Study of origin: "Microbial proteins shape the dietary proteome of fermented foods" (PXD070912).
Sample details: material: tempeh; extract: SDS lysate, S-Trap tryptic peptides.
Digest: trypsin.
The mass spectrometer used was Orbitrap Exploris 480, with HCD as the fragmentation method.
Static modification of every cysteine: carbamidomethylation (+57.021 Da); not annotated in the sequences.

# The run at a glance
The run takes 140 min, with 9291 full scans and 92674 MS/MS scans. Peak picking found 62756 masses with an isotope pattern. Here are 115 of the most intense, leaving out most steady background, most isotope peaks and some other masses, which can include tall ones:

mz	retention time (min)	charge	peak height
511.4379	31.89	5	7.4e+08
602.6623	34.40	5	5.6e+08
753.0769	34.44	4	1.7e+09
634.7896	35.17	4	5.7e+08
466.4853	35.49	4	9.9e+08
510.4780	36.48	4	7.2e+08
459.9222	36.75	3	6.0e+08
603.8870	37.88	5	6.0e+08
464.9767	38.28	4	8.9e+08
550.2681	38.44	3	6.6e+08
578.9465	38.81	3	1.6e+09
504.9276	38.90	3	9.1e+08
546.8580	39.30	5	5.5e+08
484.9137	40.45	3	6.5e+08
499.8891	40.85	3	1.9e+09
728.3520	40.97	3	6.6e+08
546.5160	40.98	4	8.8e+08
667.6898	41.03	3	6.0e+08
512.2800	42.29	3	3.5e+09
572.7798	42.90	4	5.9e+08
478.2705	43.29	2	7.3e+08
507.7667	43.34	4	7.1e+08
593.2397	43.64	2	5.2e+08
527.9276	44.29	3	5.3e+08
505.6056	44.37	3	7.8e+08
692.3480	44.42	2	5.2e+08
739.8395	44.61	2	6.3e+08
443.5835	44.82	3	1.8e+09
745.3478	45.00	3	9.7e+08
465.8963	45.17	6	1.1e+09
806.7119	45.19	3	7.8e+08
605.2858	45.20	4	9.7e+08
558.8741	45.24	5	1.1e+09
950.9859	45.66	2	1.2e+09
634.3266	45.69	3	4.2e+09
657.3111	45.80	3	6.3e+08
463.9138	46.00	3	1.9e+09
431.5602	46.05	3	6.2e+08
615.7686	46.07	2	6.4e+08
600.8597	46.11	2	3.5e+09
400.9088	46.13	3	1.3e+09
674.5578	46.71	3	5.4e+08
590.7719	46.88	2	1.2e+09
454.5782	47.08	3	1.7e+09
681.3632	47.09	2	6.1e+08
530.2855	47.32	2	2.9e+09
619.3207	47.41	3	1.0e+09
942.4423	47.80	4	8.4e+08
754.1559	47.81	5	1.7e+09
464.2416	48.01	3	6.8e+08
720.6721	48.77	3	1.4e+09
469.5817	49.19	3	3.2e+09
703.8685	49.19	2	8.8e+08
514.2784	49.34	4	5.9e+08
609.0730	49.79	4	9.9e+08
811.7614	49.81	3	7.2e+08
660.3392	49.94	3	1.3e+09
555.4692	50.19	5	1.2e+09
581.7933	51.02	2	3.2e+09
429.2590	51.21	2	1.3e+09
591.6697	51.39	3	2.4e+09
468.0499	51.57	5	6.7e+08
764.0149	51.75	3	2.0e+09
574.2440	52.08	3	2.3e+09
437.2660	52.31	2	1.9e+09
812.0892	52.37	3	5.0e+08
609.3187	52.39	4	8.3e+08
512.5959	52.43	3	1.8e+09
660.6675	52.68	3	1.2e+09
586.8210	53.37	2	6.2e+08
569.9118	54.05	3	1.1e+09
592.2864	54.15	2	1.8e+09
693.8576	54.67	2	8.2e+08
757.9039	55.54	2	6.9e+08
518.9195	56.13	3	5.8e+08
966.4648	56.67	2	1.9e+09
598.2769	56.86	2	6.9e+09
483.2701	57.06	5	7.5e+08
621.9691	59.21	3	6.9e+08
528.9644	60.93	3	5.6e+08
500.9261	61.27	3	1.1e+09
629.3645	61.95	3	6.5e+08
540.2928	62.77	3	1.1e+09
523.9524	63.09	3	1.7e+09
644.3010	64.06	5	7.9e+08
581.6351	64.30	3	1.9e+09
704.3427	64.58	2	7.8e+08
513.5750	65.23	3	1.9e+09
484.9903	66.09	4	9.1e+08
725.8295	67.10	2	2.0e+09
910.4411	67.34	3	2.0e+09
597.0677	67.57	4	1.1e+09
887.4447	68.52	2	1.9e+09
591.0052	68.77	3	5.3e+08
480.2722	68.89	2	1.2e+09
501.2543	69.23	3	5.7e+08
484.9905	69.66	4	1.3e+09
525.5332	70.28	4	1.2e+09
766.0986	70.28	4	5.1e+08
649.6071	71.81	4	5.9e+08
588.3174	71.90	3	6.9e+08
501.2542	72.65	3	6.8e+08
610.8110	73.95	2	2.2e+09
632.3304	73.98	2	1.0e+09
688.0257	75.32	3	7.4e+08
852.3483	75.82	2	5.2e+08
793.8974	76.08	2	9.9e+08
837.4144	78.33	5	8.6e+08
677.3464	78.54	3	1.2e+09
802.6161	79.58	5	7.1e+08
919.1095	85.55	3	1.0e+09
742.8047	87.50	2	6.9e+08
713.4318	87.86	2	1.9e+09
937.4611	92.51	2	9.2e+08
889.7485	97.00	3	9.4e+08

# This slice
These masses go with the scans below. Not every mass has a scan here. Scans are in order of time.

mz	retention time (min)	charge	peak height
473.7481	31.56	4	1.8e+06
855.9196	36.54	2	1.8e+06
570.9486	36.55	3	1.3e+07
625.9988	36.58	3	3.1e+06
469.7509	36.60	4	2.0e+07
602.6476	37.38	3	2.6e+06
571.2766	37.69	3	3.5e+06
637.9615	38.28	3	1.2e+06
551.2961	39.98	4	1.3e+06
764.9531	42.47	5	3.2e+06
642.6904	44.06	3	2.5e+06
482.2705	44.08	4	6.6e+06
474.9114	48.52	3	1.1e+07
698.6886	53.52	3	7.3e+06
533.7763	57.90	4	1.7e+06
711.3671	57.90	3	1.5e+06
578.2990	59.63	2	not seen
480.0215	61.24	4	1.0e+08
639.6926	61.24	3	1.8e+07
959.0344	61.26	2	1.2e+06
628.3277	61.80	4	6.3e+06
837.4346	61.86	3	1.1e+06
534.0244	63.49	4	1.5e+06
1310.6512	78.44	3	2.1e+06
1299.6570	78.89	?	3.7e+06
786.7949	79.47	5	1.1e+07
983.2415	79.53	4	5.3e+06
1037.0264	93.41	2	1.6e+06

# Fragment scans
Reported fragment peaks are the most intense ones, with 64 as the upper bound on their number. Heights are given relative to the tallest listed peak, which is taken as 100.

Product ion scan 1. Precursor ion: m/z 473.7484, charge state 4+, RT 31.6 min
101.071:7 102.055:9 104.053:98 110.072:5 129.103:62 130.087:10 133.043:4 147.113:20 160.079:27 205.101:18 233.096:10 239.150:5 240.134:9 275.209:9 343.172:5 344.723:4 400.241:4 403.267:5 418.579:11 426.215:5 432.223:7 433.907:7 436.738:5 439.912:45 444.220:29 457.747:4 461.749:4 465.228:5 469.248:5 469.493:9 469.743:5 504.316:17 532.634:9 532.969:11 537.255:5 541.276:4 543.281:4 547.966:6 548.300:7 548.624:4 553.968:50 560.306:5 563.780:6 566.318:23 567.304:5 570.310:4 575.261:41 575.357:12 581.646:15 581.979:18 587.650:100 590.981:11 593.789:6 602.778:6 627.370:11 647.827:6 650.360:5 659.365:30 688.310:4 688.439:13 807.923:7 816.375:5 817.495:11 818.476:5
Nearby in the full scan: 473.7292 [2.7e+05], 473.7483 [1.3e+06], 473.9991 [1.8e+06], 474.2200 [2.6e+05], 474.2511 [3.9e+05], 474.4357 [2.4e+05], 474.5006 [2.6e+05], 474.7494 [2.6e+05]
Possible identities:
1) MTARDPM(+15.99)QKELATQKK	99%
Annotated peaks: 147.113 y1; 275.209 y2; 403.267 y3; 504.316 y4; 575.357 y5; 688.439 y6; 344.723 y6 2+; 659.365 y11 2+; 439.912 y11 3+; 553.968 y14 3+; 587.650 y15 3+; 233.096 b2; 575.261 b5; 602.778 b10 2+; 129.103 y1-H2O; 130.087 y1-NH3; 400.241 y7-H2O 2+; 627.370 y11-CH4SO 2+; 650.360 y11-H2O 2+; 205.101 a2; 457.747 precursor-CH4SO 4+; 469.248 precursor-H2O 4+; 469.493 precursor-NH3 4+; 343.172 int(ARD); 444.220 int(TARD); 101.071 Imm-Q; 102.055 Imm-E; 104.053 Imm-M; 469.743 precursor-NH3 4+ M+1

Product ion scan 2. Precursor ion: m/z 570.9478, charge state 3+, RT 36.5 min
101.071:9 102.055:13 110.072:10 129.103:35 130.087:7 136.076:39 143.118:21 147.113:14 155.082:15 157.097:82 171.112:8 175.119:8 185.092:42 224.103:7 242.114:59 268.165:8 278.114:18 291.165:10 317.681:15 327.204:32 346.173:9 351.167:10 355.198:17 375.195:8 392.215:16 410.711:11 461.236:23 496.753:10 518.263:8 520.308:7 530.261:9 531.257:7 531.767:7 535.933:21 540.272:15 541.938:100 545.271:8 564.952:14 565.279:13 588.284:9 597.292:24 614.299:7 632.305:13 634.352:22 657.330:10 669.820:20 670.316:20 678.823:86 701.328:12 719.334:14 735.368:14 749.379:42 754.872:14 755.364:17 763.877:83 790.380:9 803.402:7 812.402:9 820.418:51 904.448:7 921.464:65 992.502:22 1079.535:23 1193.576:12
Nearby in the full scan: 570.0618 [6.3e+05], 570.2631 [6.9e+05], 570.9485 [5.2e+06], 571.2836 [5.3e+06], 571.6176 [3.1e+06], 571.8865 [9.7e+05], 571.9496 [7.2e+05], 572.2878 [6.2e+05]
Possible identities:
1) SPGIYNSATADNKTGSK	99%
Annotated peaks: 147.113 y1; 291.165 y3; 392.215 y4; 520.308 y5; 634.352 y6; 317.681 y6 2+; 749.379 y7; 375.195 y7 2+; 820.418 y8; 410.711 y8 2+; 921.464 y9; 461.236 y9 2+; 992.502 y10; 496.753 y10 2+; 1079.535 y11; 540.272 y11 2+; 1193.576 y12; 597.292 y12 2+; 678.823 y13 2+; 735.368 y14 2+; 763.877 y15 2+; 812.402 y16 2+; 541.938 y16 3+; 185.092 b2; 242.114 b3; 355.198 b4; 518.263 b5; 632.305 b6; 719.334 b7; 790.380 b8; 129.103 y1-H2O; 130.087 y1-NH3; 588.284 y12-H2O 2+; 669.820 y13-H2O 2+; 670.316 y13-NH3 2+; 754.872 y15-H2O 2+; 755.364 y15-NH3 2+; 224.103 b3-H2O; 614.299 b6-H2O; 701.328 b7-H2O; 157.097 a2; 327.204 a4; 143.118 int(GI-CO); 155.082 int(PG); 171.112 int(GI); 268.165 int(PGI); 278.114 int(YN); 545.271 int(PGIYN); 136.076 Imm-Y

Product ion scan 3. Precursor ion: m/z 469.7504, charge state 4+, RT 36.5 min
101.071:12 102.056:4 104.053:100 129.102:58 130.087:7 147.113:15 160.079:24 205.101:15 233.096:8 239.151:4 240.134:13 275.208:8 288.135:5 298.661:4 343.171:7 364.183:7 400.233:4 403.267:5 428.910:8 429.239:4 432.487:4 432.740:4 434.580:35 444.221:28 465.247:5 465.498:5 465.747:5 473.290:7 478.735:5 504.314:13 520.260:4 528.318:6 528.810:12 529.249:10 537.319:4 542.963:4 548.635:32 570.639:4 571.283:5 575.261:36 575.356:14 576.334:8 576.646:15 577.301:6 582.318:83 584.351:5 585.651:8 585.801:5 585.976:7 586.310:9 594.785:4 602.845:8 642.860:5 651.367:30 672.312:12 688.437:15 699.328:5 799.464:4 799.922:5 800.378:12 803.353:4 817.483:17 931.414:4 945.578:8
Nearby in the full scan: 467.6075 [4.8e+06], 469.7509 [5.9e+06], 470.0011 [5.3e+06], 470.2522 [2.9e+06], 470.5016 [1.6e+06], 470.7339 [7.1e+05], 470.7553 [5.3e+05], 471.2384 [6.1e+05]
Against scan 1, this peptide measures about 15.99 Da lighter. Shared peaks include that scan's b2, b5, y1, y2, y3, y4, y5 and y6. Shifted by that mass, divided by the ion's charge: scan 1's b10 2+ to 594.785, y11 2+ to 651.367, y11 3+ to 434.580, y14 3+ to 548.635, y15 3+ to 582.318.
Possible identities:
1) MTARDPMQKELATQKK	99%
Annotated peaks: 147.113 y1; 275.208 y2; 403.267 y3; 504.314 y4; 575.356 y5; 688.437 y6; 817.483 y7; 945.578 y8; 473.290 y8 2+; 537.319 y9 2+; 602.845 y10 2+; 651.367 y11 2+; 434.580 y11 3+; 548.635 y14 3+; 582.318 y15 3+; 233.096 b2; 575.261 b5; 288.135 b5 2+; 672.312 b6; 803.353 b7; 931.414 b8; 594.785 b10 2+; 577.301 b15 3+; 129.102 y1-H2O; 130.087 y1-NH3; 799.464 y7-H2O; 400.233 y7-H2O 2+; 528.318 y9-H2O 2+; 528.810 y9-NH3 2+; 642.860 y11-NH3 2+; 205.101 a2; 465.247 precursor-H2O 4+; 465.498 precursor-NH3 4+; 343.171 int(ARD); 444.221 int(TARD); 101.071 Imm-Q; 102.056 Imm-E; 104.053 Imm-M; 465.747 precursor-NH3 4+ M+1

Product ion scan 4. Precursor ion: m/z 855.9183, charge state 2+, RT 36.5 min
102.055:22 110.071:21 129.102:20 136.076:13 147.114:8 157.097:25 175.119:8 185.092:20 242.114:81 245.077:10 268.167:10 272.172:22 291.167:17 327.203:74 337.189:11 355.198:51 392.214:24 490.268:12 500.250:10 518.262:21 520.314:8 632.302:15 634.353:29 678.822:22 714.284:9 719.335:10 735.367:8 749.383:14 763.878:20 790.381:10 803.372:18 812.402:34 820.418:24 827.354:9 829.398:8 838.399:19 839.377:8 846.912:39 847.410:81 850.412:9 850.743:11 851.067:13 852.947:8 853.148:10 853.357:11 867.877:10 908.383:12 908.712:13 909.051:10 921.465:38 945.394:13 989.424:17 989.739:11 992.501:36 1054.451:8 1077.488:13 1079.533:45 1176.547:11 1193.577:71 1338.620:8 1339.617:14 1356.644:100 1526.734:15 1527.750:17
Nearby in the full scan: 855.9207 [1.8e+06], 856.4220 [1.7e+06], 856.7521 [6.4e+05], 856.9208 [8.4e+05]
Same neutral mass as scan 2, in a different charge state and at about the same time. The peaks in common include scan 2's y9, y10, y11, y12, y13 2+, y14 2+, y15 2+ and y16 2+.
Possible identities:
1) SPGIYNSATADNKTGSK	99%
Annotated peaks: 147.114 y1; 291.167 y3; 392.214 y4; 520.314 y5; 634.353 y6; 749.383 y7; 820.418 y8; 921.465 y9; 992.501 y10; 1079.533 y11; 1193.577 y12; 1356.644 y13; 678.822 y13 2+; 735.367 y14 2+; 1526.734 y15; 763.878 y15 2+; 812.402 y16 2+; 185.092 b2; 242.114 b3; 355.198 b4; 518.262 b5; 632.302 b6; 719.335 b7; 790.381 b8; 1077.488 b11; 129.102 y1-H2O; 1176.547 y12-NH3; 1338.620 y13-H2O; 1339.617 y13-NH3; 337.189 b4-H2O; 500.250 b5-H2O; 157.097 a2; 327.203 a4; 490.268 a5; 846.912 precursor-H2O 2+; 847.410 precursor-NH3 2+; 268.167 int(PGI); 136.076 Imm-Y; 1527.750 y15 M+1

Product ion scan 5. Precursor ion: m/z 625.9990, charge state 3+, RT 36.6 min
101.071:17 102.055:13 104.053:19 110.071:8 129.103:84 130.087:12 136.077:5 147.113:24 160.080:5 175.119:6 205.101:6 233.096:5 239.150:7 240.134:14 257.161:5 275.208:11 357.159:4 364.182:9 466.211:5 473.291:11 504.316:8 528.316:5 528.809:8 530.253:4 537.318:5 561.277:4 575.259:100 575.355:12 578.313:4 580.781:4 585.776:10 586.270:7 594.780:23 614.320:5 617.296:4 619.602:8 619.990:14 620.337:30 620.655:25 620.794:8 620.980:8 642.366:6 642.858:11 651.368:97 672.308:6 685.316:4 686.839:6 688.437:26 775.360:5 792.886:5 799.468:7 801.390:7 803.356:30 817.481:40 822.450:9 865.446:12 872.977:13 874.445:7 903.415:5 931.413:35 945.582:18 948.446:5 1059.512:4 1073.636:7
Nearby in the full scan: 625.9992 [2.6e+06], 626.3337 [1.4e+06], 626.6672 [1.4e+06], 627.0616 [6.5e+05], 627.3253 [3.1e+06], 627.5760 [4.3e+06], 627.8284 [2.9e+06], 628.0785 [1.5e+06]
The same neutral mass as scan 3, in a different charge state and at about the same time. Recurring here: that scan's y4, y5, y6, y7, y8, y8 2+, y9 2+ and y11 2+.
Possible identities:
1) MTARDPMQKELATQKK	99%
Annotated peaks: 147.113 y1; 275.208 y2; 504.316 y4; 575.355 y5; 688.437 y6; 817.481 y7; 945.582 y8; 473.291 y8 2+; 1073.636 y9; 537.318 y9 2+; 651.368 y11 2+; 822.450 y14 2+; 872.977 y15 2+; 233.096 b2; 575.259 b5; 672.308 b6; 803.356 b7; 931.413 b8; 466.211 b8 2+; 1059.512 b9; 530.253 b9 2+; 594.780 b10 2+; 686.839 b12 2+; 801.390 b14 2+; 865.446 b15 2+; 129.103 y1-H2O; 130.087 y1-NH3; 799.468 y7-H2O; 528.316 y9-H2O 2+; 528.809 y9-NH3 2+; 642.366 y11-H2O 2+; 642.858 y11-NH3 2+; 585.776 b10-H2O 2+; 586.270 b10-NH3 2+; 792.886 b14-NH3 2+; 205.101 a2; 775.360 a7; 903.415 a8; 619.990 precursor-H2O 3+; 257.161 int(QK); 357.159 int(PMQ); 101.071 Imm-Q; 102.055 Imm-E; 104.053 Imm-M

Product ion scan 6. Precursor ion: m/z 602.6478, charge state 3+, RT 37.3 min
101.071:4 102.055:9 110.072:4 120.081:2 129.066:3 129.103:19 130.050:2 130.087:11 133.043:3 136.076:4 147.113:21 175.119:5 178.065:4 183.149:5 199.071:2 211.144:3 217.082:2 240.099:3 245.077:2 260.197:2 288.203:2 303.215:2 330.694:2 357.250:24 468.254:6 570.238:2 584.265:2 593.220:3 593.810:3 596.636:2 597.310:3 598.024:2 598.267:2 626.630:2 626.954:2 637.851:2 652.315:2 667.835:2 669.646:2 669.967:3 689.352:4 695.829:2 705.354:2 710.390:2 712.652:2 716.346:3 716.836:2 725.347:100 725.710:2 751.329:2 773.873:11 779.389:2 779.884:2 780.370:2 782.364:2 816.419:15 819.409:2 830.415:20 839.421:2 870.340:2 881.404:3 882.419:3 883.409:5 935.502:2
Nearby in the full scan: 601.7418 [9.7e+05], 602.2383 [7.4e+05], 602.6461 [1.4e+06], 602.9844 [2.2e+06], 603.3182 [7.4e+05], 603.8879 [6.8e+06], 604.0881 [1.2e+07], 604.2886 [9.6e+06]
Possible identities:
1) (+42.01)-SQEQPRRPQGQDPIK	90%
Annotated peaks: 147.113 y1; 260.197 y2; 357.250 y3; 710.390 y12 2+; 130.050 b1; 667.835 b11 2+; 725.347 b12 2+; 773.873 b13 2+; 830.415 b14 2+; 129.103 y1-H2O; 130.087 y1-NH3; 637.851 y11-NH3 2+; 240.099 b2-H2O; 716.346 b12-H2O 2+; 716.836 b12-NH3 2+; 102.055 a1; 183.149 int(PI-CO); 211.144 int(PI); 101.071 Imm-Q

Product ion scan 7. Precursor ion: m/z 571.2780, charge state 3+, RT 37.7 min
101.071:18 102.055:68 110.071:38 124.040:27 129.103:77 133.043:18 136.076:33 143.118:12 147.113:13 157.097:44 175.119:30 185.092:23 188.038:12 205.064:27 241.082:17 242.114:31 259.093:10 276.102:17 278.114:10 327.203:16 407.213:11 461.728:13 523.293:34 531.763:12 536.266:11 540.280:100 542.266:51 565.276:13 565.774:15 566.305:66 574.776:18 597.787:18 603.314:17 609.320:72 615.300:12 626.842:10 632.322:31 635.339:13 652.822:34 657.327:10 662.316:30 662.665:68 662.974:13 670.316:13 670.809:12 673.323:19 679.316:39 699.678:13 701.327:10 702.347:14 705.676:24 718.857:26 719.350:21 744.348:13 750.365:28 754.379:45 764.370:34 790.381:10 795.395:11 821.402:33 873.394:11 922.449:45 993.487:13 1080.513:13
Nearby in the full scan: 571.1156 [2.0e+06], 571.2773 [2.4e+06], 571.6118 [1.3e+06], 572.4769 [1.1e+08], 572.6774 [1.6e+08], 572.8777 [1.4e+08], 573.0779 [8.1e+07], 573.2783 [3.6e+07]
Relative to scan 4, this peptide measures about 0.99 Da heavier. Shared peaks include that scan's b2, b3, b8 and y1. Moved by the same mass: that scan's y6 to 635.339, y7 to 750.365, y8 to 821.402, y9 to 922.449, y10 to 993.487.
Possible identities:
1) SPGIYNSATADN(+0.98)KTGSK	95%
Annotated peaks: 147.113 y1; 635.339 y6; 750.365 y7; 821.402 y8; 922.449 y9; 461.728 y9 2+; 993.487 y10; 1080.513 y11; 597.787 y12 2+; 679.316 y13 2+; 764.370 y15 2+; 542.266 y16 3+; 185.092 b2; 242.114 b3; 790.381 b8; 129.103 y1-H2O; 531.763 y11-H2O 2+; 670.316 y13-H2O 2+; 670.809 y13-NH3 2+; 701.327 b7-H2O; 157.097 a2; 565.276 precursor-H2O 3+; 136.076 Imm-Y

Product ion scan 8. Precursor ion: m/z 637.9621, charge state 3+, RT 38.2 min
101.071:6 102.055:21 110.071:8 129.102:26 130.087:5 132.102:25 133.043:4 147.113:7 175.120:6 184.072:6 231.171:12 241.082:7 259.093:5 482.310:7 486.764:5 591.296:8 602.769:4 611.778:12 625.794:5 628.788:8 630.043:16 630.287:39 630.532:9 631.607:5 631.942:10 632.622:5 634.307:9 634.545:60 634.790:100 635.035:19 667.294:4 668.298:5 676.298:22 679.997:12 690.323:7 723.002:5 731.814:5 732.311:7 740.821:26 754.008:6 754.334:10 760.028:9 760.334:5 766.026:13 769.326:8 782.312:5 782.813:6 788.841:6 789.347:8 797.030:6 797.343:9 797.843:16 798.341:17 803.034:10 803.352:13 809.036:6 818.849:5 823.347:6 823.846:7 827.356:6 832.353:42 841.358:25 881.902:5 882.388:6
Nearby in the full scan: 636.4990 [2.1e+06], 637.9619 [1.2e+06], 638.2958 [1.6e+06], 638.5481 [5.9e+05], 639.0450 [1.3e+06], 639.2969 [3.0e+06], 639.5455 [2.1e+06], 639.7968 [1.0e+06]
Possible identities:
1) KQGQHQQEEEEEGGSVL	90%
Annotated peaks: 132.102 y1; 231.171 y2; 611.778 b10 2+; 676.298 b11 2+; 740.821 b12 2+; 769.326 b13 2+; 797.843 b14 2+; 841.358 b15 2+; 602.769 b10-H2O 2+; 667.294 b11-H2O 2+; 731.814 b12-H2O 2+; 732.311 b12-NH3 2+; 788.841 b14-H2O 2+; 832.353 b15-H2O 2+; 101.071 Imm-Q; 102.055 Imm-E; 110.071 Imm-H; 789.347 b14-H2O 2+ M+1; 798.341 b14 2+ M+1

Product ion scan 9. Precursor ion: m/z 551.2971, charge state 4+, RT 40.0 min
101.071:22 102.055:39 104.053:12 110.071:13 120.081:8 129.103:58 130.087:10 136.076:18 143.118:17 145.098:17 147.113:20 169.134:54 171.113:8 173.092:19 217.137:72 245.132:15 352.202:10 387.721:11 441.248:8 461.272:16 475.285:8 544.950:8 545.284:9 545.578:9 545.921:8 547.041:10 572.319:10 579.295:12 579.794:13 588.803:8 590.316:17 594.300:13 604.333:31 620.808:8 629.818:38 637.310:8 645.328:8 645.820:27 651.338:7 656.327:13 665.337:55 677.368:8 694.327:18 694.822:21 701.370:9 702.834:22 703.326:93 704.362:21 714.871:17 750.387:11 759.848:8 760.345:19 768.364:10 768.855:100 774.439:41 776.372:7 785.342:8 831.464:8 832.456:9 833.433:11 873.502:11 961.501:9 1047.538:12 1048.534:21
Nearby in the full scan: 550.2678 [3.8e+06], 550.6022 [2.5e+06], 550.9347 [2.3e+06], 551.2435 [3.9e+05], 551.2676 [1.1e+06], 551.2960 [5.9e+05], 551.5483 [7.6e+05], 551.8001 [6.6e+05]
Possible identities:
1) TAAKKETAEEGAAAVAVEEAKK	99%
Annotated peaks: 147.113 y1; 475.285 y4; 604.333 y5; 352.202 y6 2+; 774.439 y7; 387.721 y7 2+; 873.502 y8; 572.319 y12 2+; 701.370 y14 2+; 677.368 y20 3+; 173.092 b2; 594.300 b12 2+; 629.818 b13 2+; 665.337 b14 2+; 714.871 b15 2+; 750.387 b16 2+; 129.103 y1-H2O; 130.087 y1-NH3; 620.808 b13-H2O 2+; 656.327 b14-H2O 2+; 145.098 a2; 547.041 precursor-NH3 4+; 102.055 Imm-E
Apparently also in the isolation window: IMDNQSEQLEGKEK [z=3] - 245.132 b2; 461.272 y4; 590.316 y5; 831.464 y7; 1047.538 y9

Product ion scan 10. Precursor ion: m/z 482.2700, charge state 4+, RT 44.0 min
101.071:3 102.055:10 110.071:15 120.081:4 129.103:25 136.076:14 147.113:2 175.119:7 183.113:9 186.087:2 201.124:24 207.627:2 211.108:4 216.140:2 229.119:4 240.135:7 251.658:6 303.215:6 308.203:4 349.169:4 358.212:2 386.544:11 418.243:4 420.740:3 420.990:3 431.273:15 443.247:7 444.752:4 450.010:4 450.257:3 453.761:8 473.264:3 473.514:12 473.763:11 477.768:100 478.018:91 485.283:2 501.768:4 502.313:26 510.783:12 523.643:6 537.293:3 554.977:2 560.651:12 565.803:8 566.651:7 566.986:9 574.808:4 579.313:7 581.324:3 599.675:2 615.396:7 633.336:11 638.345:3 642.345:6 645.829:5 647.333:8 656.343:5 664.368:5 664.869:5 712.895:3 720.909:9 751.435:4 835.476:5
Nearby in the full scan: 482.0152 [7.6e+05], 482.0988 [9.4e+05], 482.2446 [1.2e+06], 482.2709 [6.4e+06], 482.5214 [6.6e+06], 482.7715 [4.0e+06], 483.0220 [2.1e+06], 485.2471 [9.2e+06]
Possible identities:
1) EVEKLGLHNAGYLAQKR	99%
Annotated peaks: 175.119 y1; 303.215 y2; 431.273 y3; 216.140 y3 2+; 502.313 y4; 251.658 y4 2+; 615.396 y5; 308.203 y5 2+; 835.476 y7; 418.243 y7 2+; 579.313 y10 2+; 386.544 y10 3+; 664.368 y12 2+; 443.247 y12 3+; 720.909 y13 2+; 523.643 y14 3+; 566.651 y15 3+; 599.675 y16 3+; 450.010 y16 4+; 229.119 b2; 453.761 b8 2+; 510.783 b9 2+; 574.808 b11 2+; 656.343 b12 2+; 207.627 y3-NH3 2+; 485.283 y4-NH3; 211.108 b2-H2O; 581.324 b5-H2O; 638.345 b6-H2O; 751.435 b7-H2O; 444.752 b8-H2O 2+; 501.768 b9-H2O 2+; 537.293 b10-H2O 2+; 565.803 b11-H2O 2+; 647.333 b12-H2O 2+; 102.055 a1; 201.124 a2; 477.768 precursor-H2O 4+; 478.018 precursor-NH3 4+; 186.087 int(NA); 101.071 Imm-Q; 110.071 Imm-H; 136.076 Imm-Y; 450.257 y16 4+ M+1; 566.986 y15 3+ M+1; 664.869 y12 2+ M+1

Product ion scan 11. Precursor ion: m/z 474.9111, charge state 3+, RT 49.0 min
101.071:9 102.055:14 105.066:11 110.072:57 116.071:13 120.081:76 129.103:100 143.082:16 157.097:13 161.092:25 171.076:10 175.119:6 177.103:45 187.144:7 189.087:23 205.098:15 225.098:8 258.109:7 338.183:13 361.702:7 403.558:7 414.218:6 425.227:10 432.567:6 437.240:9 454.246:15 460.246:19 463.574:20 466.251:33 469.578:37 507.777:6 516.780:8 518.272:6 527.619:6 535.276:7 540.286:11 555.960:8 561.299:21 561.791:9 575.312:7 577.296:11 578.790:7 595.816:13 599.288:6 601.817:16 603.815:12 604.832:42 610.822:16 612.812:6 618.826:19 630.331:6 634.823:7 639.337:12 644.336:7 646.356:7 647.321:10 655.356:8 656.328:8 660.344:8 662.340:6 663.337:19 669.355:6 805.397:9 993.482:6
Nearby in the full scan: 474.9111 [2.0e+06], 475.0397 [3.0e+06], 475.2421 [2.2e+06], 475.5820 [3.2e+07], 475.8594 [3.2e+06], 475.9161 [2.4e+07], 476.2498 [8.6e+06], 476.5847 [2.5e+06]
Possible identities: unassigned

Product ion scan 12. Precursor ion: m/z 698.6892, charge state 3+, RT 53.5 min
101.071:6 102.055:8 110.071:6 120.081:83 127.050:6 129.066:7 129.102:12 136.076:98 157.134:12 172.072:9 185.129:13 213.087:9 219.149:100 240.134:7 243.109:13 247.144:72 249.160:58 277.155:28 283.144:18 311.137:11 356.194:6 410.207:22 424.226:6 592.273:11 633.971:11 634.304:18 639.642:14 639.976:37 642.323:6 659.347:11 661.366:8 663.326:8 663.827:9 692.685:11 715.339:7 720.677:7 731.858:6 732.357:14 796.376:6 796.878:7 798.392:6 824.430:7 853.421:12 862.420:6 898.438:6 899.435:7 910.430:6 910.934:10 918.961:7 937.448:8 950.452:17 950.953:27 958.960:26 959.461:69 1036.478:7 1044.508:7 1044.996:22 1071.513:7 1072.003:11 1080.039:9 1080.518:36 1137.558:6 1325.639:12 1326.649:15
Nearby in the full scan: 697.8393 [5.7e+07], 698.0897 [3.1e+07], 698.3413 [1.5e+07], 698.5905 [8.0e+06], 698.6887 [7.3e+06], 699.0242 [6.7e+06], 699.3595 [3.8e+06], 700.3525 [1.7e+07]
Possible identities:
1) EKLQDIASEAGQYSAEKAR	90%
Annotated peaks: 661.366 y6; 824.430 y7; 798.392 y15 2+; 862.420 y16 2+; 918.961 y17 2+; 732.357 y14-NH3 2+; 853.421 y16-H2O 2+; 240.134 b2-H2O; 102.055 a1; 692.685 precursor-H2O 3+; 101.071 Imm-Q; 136.076 Imm-Y

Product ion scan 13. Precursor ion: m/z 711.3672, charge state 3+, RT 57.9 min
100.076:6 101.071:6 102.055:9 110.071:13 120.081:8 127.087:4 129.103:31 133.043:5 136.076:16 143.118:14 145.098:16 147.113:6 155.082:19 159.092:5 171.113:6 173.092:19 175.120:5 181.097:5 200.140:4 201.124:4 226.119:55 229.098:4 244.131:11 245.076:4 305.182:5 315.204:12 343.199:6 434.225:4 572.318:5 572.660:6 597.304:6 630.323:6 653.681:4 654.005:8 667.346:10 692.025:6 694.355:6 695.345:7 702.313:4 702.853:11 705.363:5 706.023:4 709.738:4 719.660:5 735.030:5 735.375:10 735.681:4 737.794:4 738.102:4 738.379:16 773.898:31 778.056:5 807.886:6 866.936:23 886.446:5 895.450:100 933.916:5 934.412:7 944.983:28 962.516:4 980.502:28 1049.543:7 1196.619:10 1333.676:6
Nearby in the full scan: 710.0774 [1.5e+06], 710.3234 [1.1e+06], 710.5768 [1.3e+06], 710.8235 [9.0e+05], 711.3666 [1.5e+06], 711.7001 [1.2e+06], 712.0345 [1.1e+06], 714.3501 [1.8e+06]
Possible identities:
1) ATAVGWAAAHFSAEKTVEGTK	99%
Annotated peaks: 147.113 y1; 305.182 y3; 434.225 y4; 962.516 y9; 1049.543 y10; 1196.619 y11; 1333.676 y12; 667.346 y12 2+; 738.379 y14 2+; 773.898 y15 2+; 866.936 y16 2+; 895.450 y17 2+; 944.983 y18 2+; 630.323 y18 3+; 980.502 y19 2+; 654.005 y19 3+; 173.092 b2; 244.131 b3; 343.199 b4; 129.103 y1-H2O; 886.446 y17-H2O 2+; 155.082 b2-H2O; 226.119 b3-H2O; 145.098 a2; 315.204 a4; 705.363 precursor-H2O 3+; 143.118 int(AV-CO); 171.113 int(AV); 201.124 int(TV); 102.055 Imm-E; 110.071 Imm-H; 120.081 Imm-F; 159.092 Imm-W

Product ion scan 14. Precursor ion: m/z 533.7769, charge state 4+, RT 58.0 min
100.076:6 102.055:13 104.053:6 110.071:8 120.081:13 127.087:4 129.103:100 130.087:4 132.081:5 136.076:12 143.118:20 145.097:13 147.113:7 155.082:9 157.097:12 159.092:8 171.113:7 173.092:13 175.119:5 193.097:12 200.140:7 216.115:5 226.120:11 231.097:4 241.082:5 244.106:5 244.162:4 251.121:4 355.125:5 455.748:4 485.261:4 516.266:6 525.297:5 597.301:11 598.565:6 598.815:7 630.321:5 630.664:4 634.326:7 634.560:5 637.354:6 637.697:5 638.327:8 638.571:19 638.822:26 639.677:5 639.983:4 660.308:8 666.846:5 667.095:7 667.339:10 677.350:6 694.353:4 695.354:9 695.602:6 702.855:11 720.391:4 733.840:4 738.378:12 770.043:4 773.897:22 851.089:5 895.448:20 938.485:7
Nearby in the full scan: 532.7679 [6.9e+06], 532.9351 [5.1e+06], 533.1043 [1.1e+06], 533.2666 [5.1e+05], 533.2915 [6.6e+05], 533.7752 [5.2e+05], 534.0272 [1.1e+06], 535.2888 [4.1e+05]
The same neutral mass as scan 13, at another charge and at about the same time. Shared peaks include scan 13's b2, y1, y12 2+, y14 2+, y15 2+, y17 2+ and y18 3+.
Possible identities:
1) ATAVGWAAAHFSAEKTVEGTK	90%
Annotated peaks: 147.113 y1; 598.815 y11 2+; 667.339 y12 2+; 702.855 y13 2+; 738.378 y14 2+; 773.897 y15 2+; 516.266 y15 3+; 895.448 y17 2+; 597.301 y17 3+; 630.321 y18 3+; 173.092 b2; 129.103 y1-H2O; 130.087 y1-NH3; 694.353 y13-NH3 2+; 155.082 b2-H2O; 226.120 b3-H2O; 145.097 a2; 102.055 Imm-E; 110.071 Imm-H; 120.081 Imm-F; 159.092 Imm-W

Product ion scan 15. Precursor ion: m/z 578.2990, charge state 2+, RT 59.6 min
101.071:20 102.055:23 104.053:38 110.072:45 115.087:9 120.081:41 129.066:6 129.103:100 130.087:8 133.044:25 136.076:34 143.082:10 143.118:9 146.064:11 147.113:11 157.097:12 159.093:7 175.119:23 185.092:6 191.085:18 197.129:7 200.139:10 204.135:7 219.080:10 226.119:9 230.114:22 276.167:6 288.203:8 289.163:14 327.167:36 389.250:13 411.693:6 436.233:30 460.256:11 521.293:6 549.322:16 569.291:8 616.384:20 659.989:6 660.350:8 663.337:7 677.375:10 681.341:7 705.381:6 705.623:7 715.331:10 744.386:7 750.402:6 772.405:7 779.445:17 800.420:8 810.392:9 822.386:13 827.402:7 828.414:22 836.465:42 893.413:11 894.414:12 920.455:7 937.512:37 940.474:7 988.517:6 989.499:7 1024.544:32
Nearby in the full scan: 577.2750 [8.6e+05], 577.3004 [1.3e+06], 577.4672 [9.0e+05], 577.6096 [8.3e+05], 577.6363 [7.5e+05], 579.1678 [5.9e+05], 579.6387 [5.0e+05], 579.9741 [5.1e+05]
Possible identities:
1) MSTGYNILTR	99%
Annotated peaks: 175.119 y1; 276.167 y2; 389.250 y3; 616.384 y5; 779.445 y6; 836.465 y7; 937.512 y8; 1024.544 y9; 219.080 b2; 460.256 y8-H2O 2+; 191.085 a2; 569.291 precursor-H2O 2+; 104.053 Imm-M; 136.076 Imm-Y

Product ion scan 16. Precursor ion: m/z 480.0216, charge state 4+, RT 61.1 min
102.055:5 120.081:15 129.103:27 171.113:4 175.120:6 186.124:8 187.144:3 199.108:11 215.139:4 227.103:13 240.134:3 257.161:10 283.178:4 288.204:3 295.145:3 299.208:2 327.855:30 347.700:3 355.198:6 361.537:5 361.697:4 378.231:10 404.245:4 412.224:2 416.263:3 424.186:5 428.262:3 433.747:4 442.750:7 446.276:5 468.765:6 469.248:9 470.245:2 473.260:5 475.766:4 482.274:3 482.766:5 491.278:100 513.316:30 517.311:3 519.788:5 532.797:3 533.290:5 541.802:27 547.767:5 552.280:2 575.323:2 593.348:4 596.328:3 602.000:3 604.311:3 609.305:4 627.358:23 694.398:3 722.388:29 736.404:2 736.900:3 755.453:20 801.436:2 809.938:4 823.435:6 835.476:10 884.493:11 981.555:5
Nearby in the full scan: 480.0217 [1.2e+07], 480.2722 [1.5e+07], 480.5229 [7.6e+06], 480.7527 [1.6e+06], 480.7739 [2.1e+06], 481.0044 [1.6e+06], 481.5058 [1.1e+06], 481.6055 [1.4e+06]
Possible identities:
1) LGKFFEITPEKNPQLR	99%
Annotated peaks: 175.120 y1; 288.204 y2; 416.263 y3; 513.316 y4; 257.161 y4 2+; 627.358 y5; 755.453 y6; 378.231 y6 2+; 884.493 y7; 442.750 y7 2+; 981.555 y8; 491.278 y8 2+; 327.855 y8 3+; 541.802 y9 2+; 361.537 y9 3+; 736.404 y12 2+; 809.938 y13 2+; 602.000 y15 3+; 171.113 b2; 299.208 b3; 446.276 b4; 593.348 b5; 722.388 b6; 361.697 b6 2+; 835.476 b7; 468.765 b8 2+; 433.747 y7-H2O 2+; 482.274 y8-H2O 2+; 482.766 y8-NH3 2+; 532.797 y9-H2O 2+; 533.290 y9-NH3 2+; 428.262 b4-H2O; 694.398 a6; 475.766 precursor-NH3 4+; 186.124 int(GK); 187.144 int(IT-CO); 199.108 int(TP); 215.139 int(IT); 227.103 int(PE); 295.145 int(FF); 355.198 int(PEK); 424.186 int(FFE); 552.280 int(KFFE); 102.055 Imm-E; 120.081 Imm-F; 736.900 y12 2+ M+1

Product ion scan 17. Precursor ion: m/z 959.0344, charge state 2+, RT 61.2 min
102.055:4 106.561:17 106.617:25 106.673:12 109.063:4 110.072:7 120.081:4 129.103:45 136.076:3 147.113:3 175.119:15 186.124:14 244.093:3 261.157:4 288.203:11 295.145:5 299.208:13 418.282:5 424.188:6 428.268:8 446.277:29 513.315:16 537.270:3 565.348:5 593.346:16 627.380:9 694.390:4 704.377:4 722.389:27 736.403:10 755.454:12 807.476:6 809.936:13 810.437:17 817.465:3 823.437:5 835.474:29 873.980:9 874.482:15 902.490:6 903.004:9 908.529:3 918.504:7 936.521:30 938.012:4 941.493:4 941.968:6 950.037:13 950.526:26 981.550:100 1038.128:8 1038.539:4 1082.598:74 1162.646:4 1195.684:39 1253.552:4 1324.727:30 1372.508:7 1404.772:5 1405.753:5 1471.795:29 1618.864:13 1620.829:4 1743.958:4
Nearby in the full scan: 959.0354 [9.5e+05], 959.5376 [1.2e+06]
Same neutral mass as scan 16, at another charge and at about the same time. Shared peaks include that scan's b7, y1, y2, y4, y6, y8, y12 2+ and y13 2+.
Possible identities:
1) LGKFFEITPEKNPQLR	99%
Annotated peaks: 175.119 y1; 288.203 y2; 513.315 y4; 755.454 y6; 981.550 y8; 1082.598 y9; 1195.684 y10; 1324.727 y11; 1471.795 y12; 736.403 y12 2+; 1618.864 y13; 809.936 y13 2+; 873.980 y14 2+; 902.490 y15 2+; 299.208 b3; 446.277 b4; 593.346 b5; 722.389 b6; 835.474 b7; 936.521 b8; 428.268 b4-H2O; 704.377 b6-H2O; 817.465 b7-H2O; 918.504 b8-H2O; 418.282 a4; 565.348 a5; 694.390 a6; 807.476 a7; 908.529 a8; 950.037 precursor-H2O 2+; 950.526 precursor-NH3 2+; 186.124 int(GK); 295.145 int(FF); 424.188 int(FFE); 537.270 int(FFEI); 102.055 Imm-E; 120.081 Imm-F; 810.437 y13 2+ M+1; 874.482 y14 2+ M+1

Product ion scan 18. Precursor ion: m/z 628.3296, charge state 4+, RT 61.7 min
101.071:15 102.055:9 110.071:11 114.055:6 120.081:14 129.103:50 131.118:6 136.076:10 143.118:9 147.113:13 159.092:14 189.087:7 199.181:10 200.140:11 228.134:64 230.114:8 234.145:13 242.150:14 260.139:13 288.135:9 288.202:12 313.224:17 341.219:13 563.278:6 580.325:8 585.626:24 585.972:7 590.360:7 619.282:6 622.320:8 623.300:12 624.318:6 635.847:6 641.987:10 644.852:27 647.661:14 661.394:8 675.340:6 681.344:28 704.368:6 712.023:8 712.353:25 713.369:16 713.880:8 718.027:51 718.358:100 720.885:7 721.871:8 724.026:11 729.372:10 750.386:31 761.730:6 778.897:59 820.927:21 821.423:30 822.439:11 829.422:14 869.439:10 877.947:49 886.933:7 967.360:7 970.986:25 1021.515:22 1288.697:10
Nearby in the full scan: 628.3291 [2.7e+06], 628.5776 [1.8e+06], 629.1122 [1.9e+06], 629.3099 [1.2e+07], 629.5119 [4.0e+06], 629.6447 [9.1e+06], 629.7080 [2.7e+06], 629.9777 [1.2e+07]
Possible identities:
1) GGLIQTWNSQHPELKCAGVTVSK	99%
Annotated peaks: 147.113 y1; 234.145 y2; 661.394 y7; 821.423 y8; 1288.697 y12; 644.852 y12 2+; 820.927 y15 2+; 877.947 y16 2+; 970.986 y17 2+; 647.661 y17 3+; 1021.515 y18 2+; 681.344 y18 3+; 724.026 y19 3+; 761.730 y20 3+; 228.134 b3; 341.219 b4; 129.103 y1-H2O; 635.847 y12-H2O 2+; 704.368 y13-H2O 2+; 869.439 y16-NH3 2+; 200.140 a3; 313.224 a4; 230.114 int(QT); 242.150 int(IQ); 260.139 int(TW-CO); 288.135 int(TW); 101.071 Imm-Q; 102.055 Imm-E; 110.071 Imm-H; 159.092 Imm-W

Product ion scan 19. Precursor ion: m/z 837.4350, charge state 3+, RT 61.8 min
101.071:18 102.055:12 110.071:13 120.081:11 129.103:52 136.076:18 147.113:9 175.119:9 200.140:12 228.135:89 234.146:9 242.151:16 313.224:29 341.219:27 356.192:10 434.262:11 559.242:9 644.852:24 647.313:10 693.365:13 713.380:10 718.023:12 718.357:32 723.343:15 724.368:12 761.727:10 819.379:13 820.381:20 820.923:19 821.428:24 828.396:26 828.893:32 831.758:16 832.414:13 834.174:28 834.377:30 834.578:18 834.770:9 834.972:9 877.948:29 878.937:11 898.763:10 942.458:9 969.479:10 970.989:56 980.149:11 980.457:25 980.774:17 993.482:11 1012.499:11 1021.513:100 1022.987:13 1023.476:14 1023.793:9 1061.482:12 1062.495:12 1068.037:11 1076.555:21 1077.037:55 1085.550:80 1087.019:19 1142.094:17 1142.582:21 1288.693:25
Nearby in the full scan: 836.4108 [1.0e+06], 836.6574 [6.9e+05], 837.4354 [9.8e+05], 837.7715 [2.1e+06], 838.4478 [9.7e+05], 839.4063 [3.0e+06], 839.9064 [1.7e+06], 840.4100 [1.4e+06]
Same neutral mass as scan 18, at another charge and at about the same time. The peaks in common include scan 18's y8, y12, y12 2+, y15 2+, y16 2+, y17 2+, y18 2+ and y20 3+.
Possible identities:
1) GGLIQTWNSQHPELKCAGVTVSK	99%
Annotated peaks: 147.113 y1; 234.146 y2; 434.262 y4; 821.428 y8; 1288.693 y12; 644.852 y12 2+; 713.380 y13 2+; 820.923 y15 2+; 877.948 y16 2+; 970.989 y17 2+; 1021.513 y18 2+; 1142.094 y20 2+; 761.727 y20 3+; 228.135 b3; 341.219 b4; 1085.550 b10; 129.103 y1-H2O; 1012.499 y18-H2O 2+; 1077.037 y19-NH3 2+; 200.140 a3; 313.224 a4; 831.758 precursor-NH3 3+; 242.151 int(IQ); 101.071 Imm-Q; 102.055 Imm-E; 110.071 Imm-H

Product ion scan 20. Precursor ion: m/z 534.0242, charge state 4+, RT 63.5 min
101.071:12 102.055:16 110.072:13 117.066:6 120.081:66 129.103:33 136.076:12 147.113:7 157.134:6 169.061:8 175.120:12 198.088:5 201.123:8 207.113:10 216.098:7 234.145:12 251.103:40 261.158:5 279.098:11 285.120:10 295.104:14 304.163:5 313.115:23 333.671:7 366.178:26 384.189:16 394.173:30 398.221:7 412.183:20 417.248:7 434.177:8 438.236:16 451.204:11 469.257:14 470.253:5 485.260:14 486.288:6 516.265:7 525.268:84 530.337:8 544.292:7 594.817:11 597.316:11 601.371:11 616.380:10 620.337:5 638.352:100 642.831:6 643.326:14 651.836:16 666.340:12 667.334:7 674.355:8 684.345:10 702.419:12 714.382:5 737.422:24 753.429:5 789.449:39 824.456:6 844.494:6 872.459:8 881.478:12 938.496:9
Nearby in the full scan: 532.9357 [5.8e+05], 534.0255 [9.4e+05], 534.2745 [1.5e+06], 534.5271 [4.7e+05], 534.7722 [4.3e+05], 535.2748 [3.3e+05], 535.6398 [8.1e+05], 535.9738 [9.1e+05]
Possible identities:
1) HFLAQSFNTNEDLAEKLR	75%
Annotated peaks: 175.120 y1; 616.380 y5; 844.494 y7; 544.292 y9 2+; 594.817 y10 2+; 651.836 y11 2+; 398.221 b3; 469.257 b4; 597.316 b5; 684.345 b6; 642.831 y11-H2O 2+; 643.326 y11-NH3 2+; 666.340 b6-H2O; 333.671 b6-H2O 2+; 101.071 Imm-Q; 102.055 Imm-E; 110.072 Imm-H; 120.081 Imm-F

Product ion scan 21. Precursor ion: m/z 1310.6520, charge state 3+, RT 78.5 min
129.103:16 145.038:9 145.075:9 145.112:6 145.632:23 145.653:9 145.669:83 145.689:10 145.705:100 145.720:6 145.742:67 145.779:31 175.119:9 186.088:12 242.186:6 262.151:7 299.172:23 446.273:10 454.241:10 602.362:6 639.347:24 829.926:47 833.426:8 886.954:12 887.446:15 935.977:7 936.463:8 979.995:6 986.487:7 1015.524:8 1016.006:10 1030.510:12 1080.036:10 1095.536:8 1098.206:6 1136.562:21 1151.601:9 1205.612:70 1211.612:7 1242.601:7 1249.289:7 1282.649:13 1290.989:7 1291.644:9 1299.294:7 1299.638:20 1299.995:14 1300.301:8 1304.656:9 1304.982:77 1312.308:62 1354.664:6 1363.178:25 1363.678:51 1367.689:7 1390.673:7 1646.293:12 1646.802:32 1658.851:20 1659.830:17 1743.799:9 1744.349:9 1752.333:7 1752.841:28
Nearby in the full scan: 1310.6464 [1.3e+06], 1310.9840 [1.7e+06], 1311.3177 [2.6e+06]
Possible identities:
1) NALKPDNRIESEGGFIETWNPNNKPFQCAGVALSR	90%
Annotated peaks: 175.119 y1; 262.151 y2; 446.273 y4; 602.362 y6; 833.426 y8; 1205.612 y11; 1658.851 y15; 829.926 y15 2+; 886.954 y16 2+; 979.995 y17 2+; 1030.510 y18 2+; 1646.293 y29 2+; 1752.333 y31 2+; 186.088 b2; 299.172 b3; 639.347 b6; 1151.601 b10; 1367.689 b12; 935.977 b17 2+; 986.487 b18 2+; 1136.562 b20 2+; 1363.178 b24 2+; 1743.799 y31-NH3 2+; 1354.664 b24-NH3 2+; 1304.656 precursor-H2O 3+; 1304.982 precursor-NH3 3+; 454.241 int(PNNK); 1363.678 b24 2+ M+1; 1646.802 y29 2+ M+1

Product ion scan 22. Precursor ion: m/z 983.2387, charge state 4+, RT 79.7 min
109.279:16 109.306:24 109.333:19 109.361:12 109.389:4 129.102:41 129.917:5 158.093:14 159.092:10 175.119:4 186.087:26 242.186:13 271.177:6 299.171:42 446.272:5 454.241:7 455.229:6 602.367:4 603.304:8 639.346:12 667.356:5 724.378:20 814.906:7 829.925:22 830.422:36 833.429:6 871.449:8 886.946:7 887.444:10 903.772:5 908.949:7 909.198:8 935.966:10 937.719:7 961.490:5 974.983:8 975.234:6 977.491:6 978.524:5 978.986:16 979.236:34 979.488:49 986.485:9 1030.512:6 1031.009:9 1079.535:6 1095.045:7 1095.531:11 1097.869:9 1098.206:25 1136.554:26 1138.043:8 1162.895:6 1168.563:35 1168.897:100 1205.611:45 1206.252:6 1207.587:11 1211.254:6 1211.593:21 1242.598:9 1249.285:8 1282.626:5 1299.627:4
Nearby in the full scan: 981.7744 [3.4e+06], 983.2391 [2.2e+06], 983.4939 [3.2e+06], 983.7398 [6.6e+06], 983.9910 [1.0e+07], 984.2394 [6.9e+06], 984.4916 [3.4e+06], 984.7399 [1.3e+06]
Same neutral mass as scan 21, at another charge. The peaks in common include that scan's y1, y4, y6, y8, y11, y15 2+, y16 2+ and y18 2+.
Possible identities:
1) NALKPDNRIESEGGFIETWNPNNKPFQCAGVALSR	99%
Annotated peaks: 175.119 y1; 446.272 y4; 602.367 y6; 833.429 y8; 961.490 y9; 1205.611 y11; 603.304 y11 2+; 667.356 y12 2+; 724.378 y13 2+; 829.925 y15 2+; 886.946 y16 2+; 1030.512 y18 2+; 1097.869 y29 3+; 1168.563 y31 3+; 1211.254 y32 3+; 186.087 b2; 299.171 b3; 639.346 b6; 814.906 b15 2+; 871.449 b16 2+; 935.966 b17 2+; 986.485 b18 2+; 1079.535 b19 2+; 1136.554 b20 2+; 977.491 b18-H2O 2+; 158.093 a2; 271.177 a3; 978.986 precursor-NH3 4+; 242.186 int(LK); 454.241 int(PNNK); 159.092 Imm-W; 830.422 y15 2+ M+1; 887.444 y16 2+ M+1; 979.236 precursor-NH3 4+ M+1; 979.488 precursor-NH3 4+ M+2; 1031.009 y18 2+ M+1; 1098.206 y29 3+ M+1; 1168.897 y31 3+ M+1; 1211.593 y32 3+ M+1

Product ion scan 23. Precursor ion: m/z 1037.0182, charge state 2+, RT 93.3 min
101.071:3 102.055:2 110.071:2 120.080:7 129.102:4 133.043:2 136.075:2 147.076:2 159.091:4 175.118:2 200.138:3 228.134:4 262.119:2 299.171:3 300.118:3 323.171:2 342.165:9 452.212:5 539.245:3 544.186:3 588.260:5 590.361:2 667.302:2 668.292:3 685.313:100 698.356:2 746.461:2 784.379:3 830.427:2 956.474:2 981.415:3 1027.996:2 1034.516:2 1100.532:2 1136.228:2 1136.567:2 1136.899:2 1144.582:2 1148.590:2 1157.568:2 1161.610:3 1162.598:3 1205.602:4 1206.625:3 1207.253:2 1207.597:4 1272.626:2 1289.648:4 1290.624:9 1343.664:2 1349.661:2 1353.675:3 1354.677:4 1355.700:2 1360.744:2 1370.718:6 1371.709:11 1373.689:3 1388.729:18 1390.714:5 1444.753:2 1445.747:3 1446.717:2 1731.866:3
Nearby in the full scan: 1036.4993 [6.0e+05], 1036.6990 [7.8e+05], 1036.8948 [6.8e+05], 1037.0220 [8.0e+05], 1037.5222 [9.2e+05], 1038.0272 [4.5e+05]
Possible identities:
1) QVKNNNPFSFLVPPQESQ	90%
Annotated peaks: 147.076 y1; 588.260 y5; 685.313 y6; 784.379 y7; 228.134 b2; 698.356 b6; 1289.648 b11; 1388.729 b12; 667.302 y6-H2O; 668.292 y6-NH3; 1272.626 b11-NH3; 1370.718 b12-H2O; 1371.709 b12-NH3; 101.071 a1; 200.138 a2; 323.171 int(PPQ); 452.212 int(PPQE); 539.245 int(PPQES); 102.055 Imm-E; 120.080 Imm-F

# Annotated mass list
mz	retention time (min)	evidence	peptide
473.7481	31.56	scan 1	MTARDPM(+15.99)QKELATQKK
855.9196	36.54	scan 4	SPGIYNSATADNKTGSK
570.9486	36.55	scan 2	SPGIYNSATADNKTGSK
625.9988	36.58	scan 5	MTARDPMQKELATQKK
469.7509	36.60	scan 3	MTARDPMQKELATQKK
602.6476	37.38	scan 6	(+42.01)-SQEQPRRPQGQDPIK
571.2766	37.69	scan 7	SPGIYNSATADN(+0.98)KTGSK
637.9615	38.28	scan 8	KQGQHQQEEEEEGGSVL
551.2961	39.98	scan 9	TAAKKETAEEGAAAVAVEEAKK
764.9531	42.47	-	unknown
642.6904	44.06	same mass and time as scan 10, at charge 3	EVEKLGLHNAGYLAQKR
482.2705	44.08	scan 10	EVEKLGLHNAGYLAQKR
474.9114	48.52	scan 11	unknown
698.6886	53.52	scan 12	EKLQDIASEAGQYSAEKAR
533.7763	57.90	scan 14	ATAVGWAAAHFSAEKTVEGTK
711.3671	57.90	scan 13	ATAVGWAAAHFSAEKTVEGTK
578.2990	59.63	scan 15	MSTGYNILTR
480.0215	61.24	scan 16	LGKFFEITPEKNPQLR
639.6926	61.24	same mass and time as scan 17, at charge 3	LGKFFEITPEKNPQLR
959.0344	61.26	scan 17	LGKFFEITPEKNPQLR
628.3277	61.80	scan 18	GGLIQTWNSQHPELKCAGVTVSK
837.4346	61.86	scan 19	GGLIQTWNSQHPELKCAGVTVSK
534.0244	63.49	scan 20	HFLAQSFNTNEDLAEKLR (uncertain)
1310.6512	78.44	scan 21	NALKPDNRIESEGGFIETWNPNNKPFQCAGVALSR
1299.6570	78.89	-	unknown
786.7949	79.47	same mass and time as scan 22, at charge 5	NALKPDNRIESEGGFIETWNPNNKPFQCAGVALSR
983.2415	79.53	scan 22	NALKPDNRIESEGGFIETWNPNNKPFQCAGVALSR
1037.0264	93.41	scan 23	QVKNNNPFSFLVPPQESQ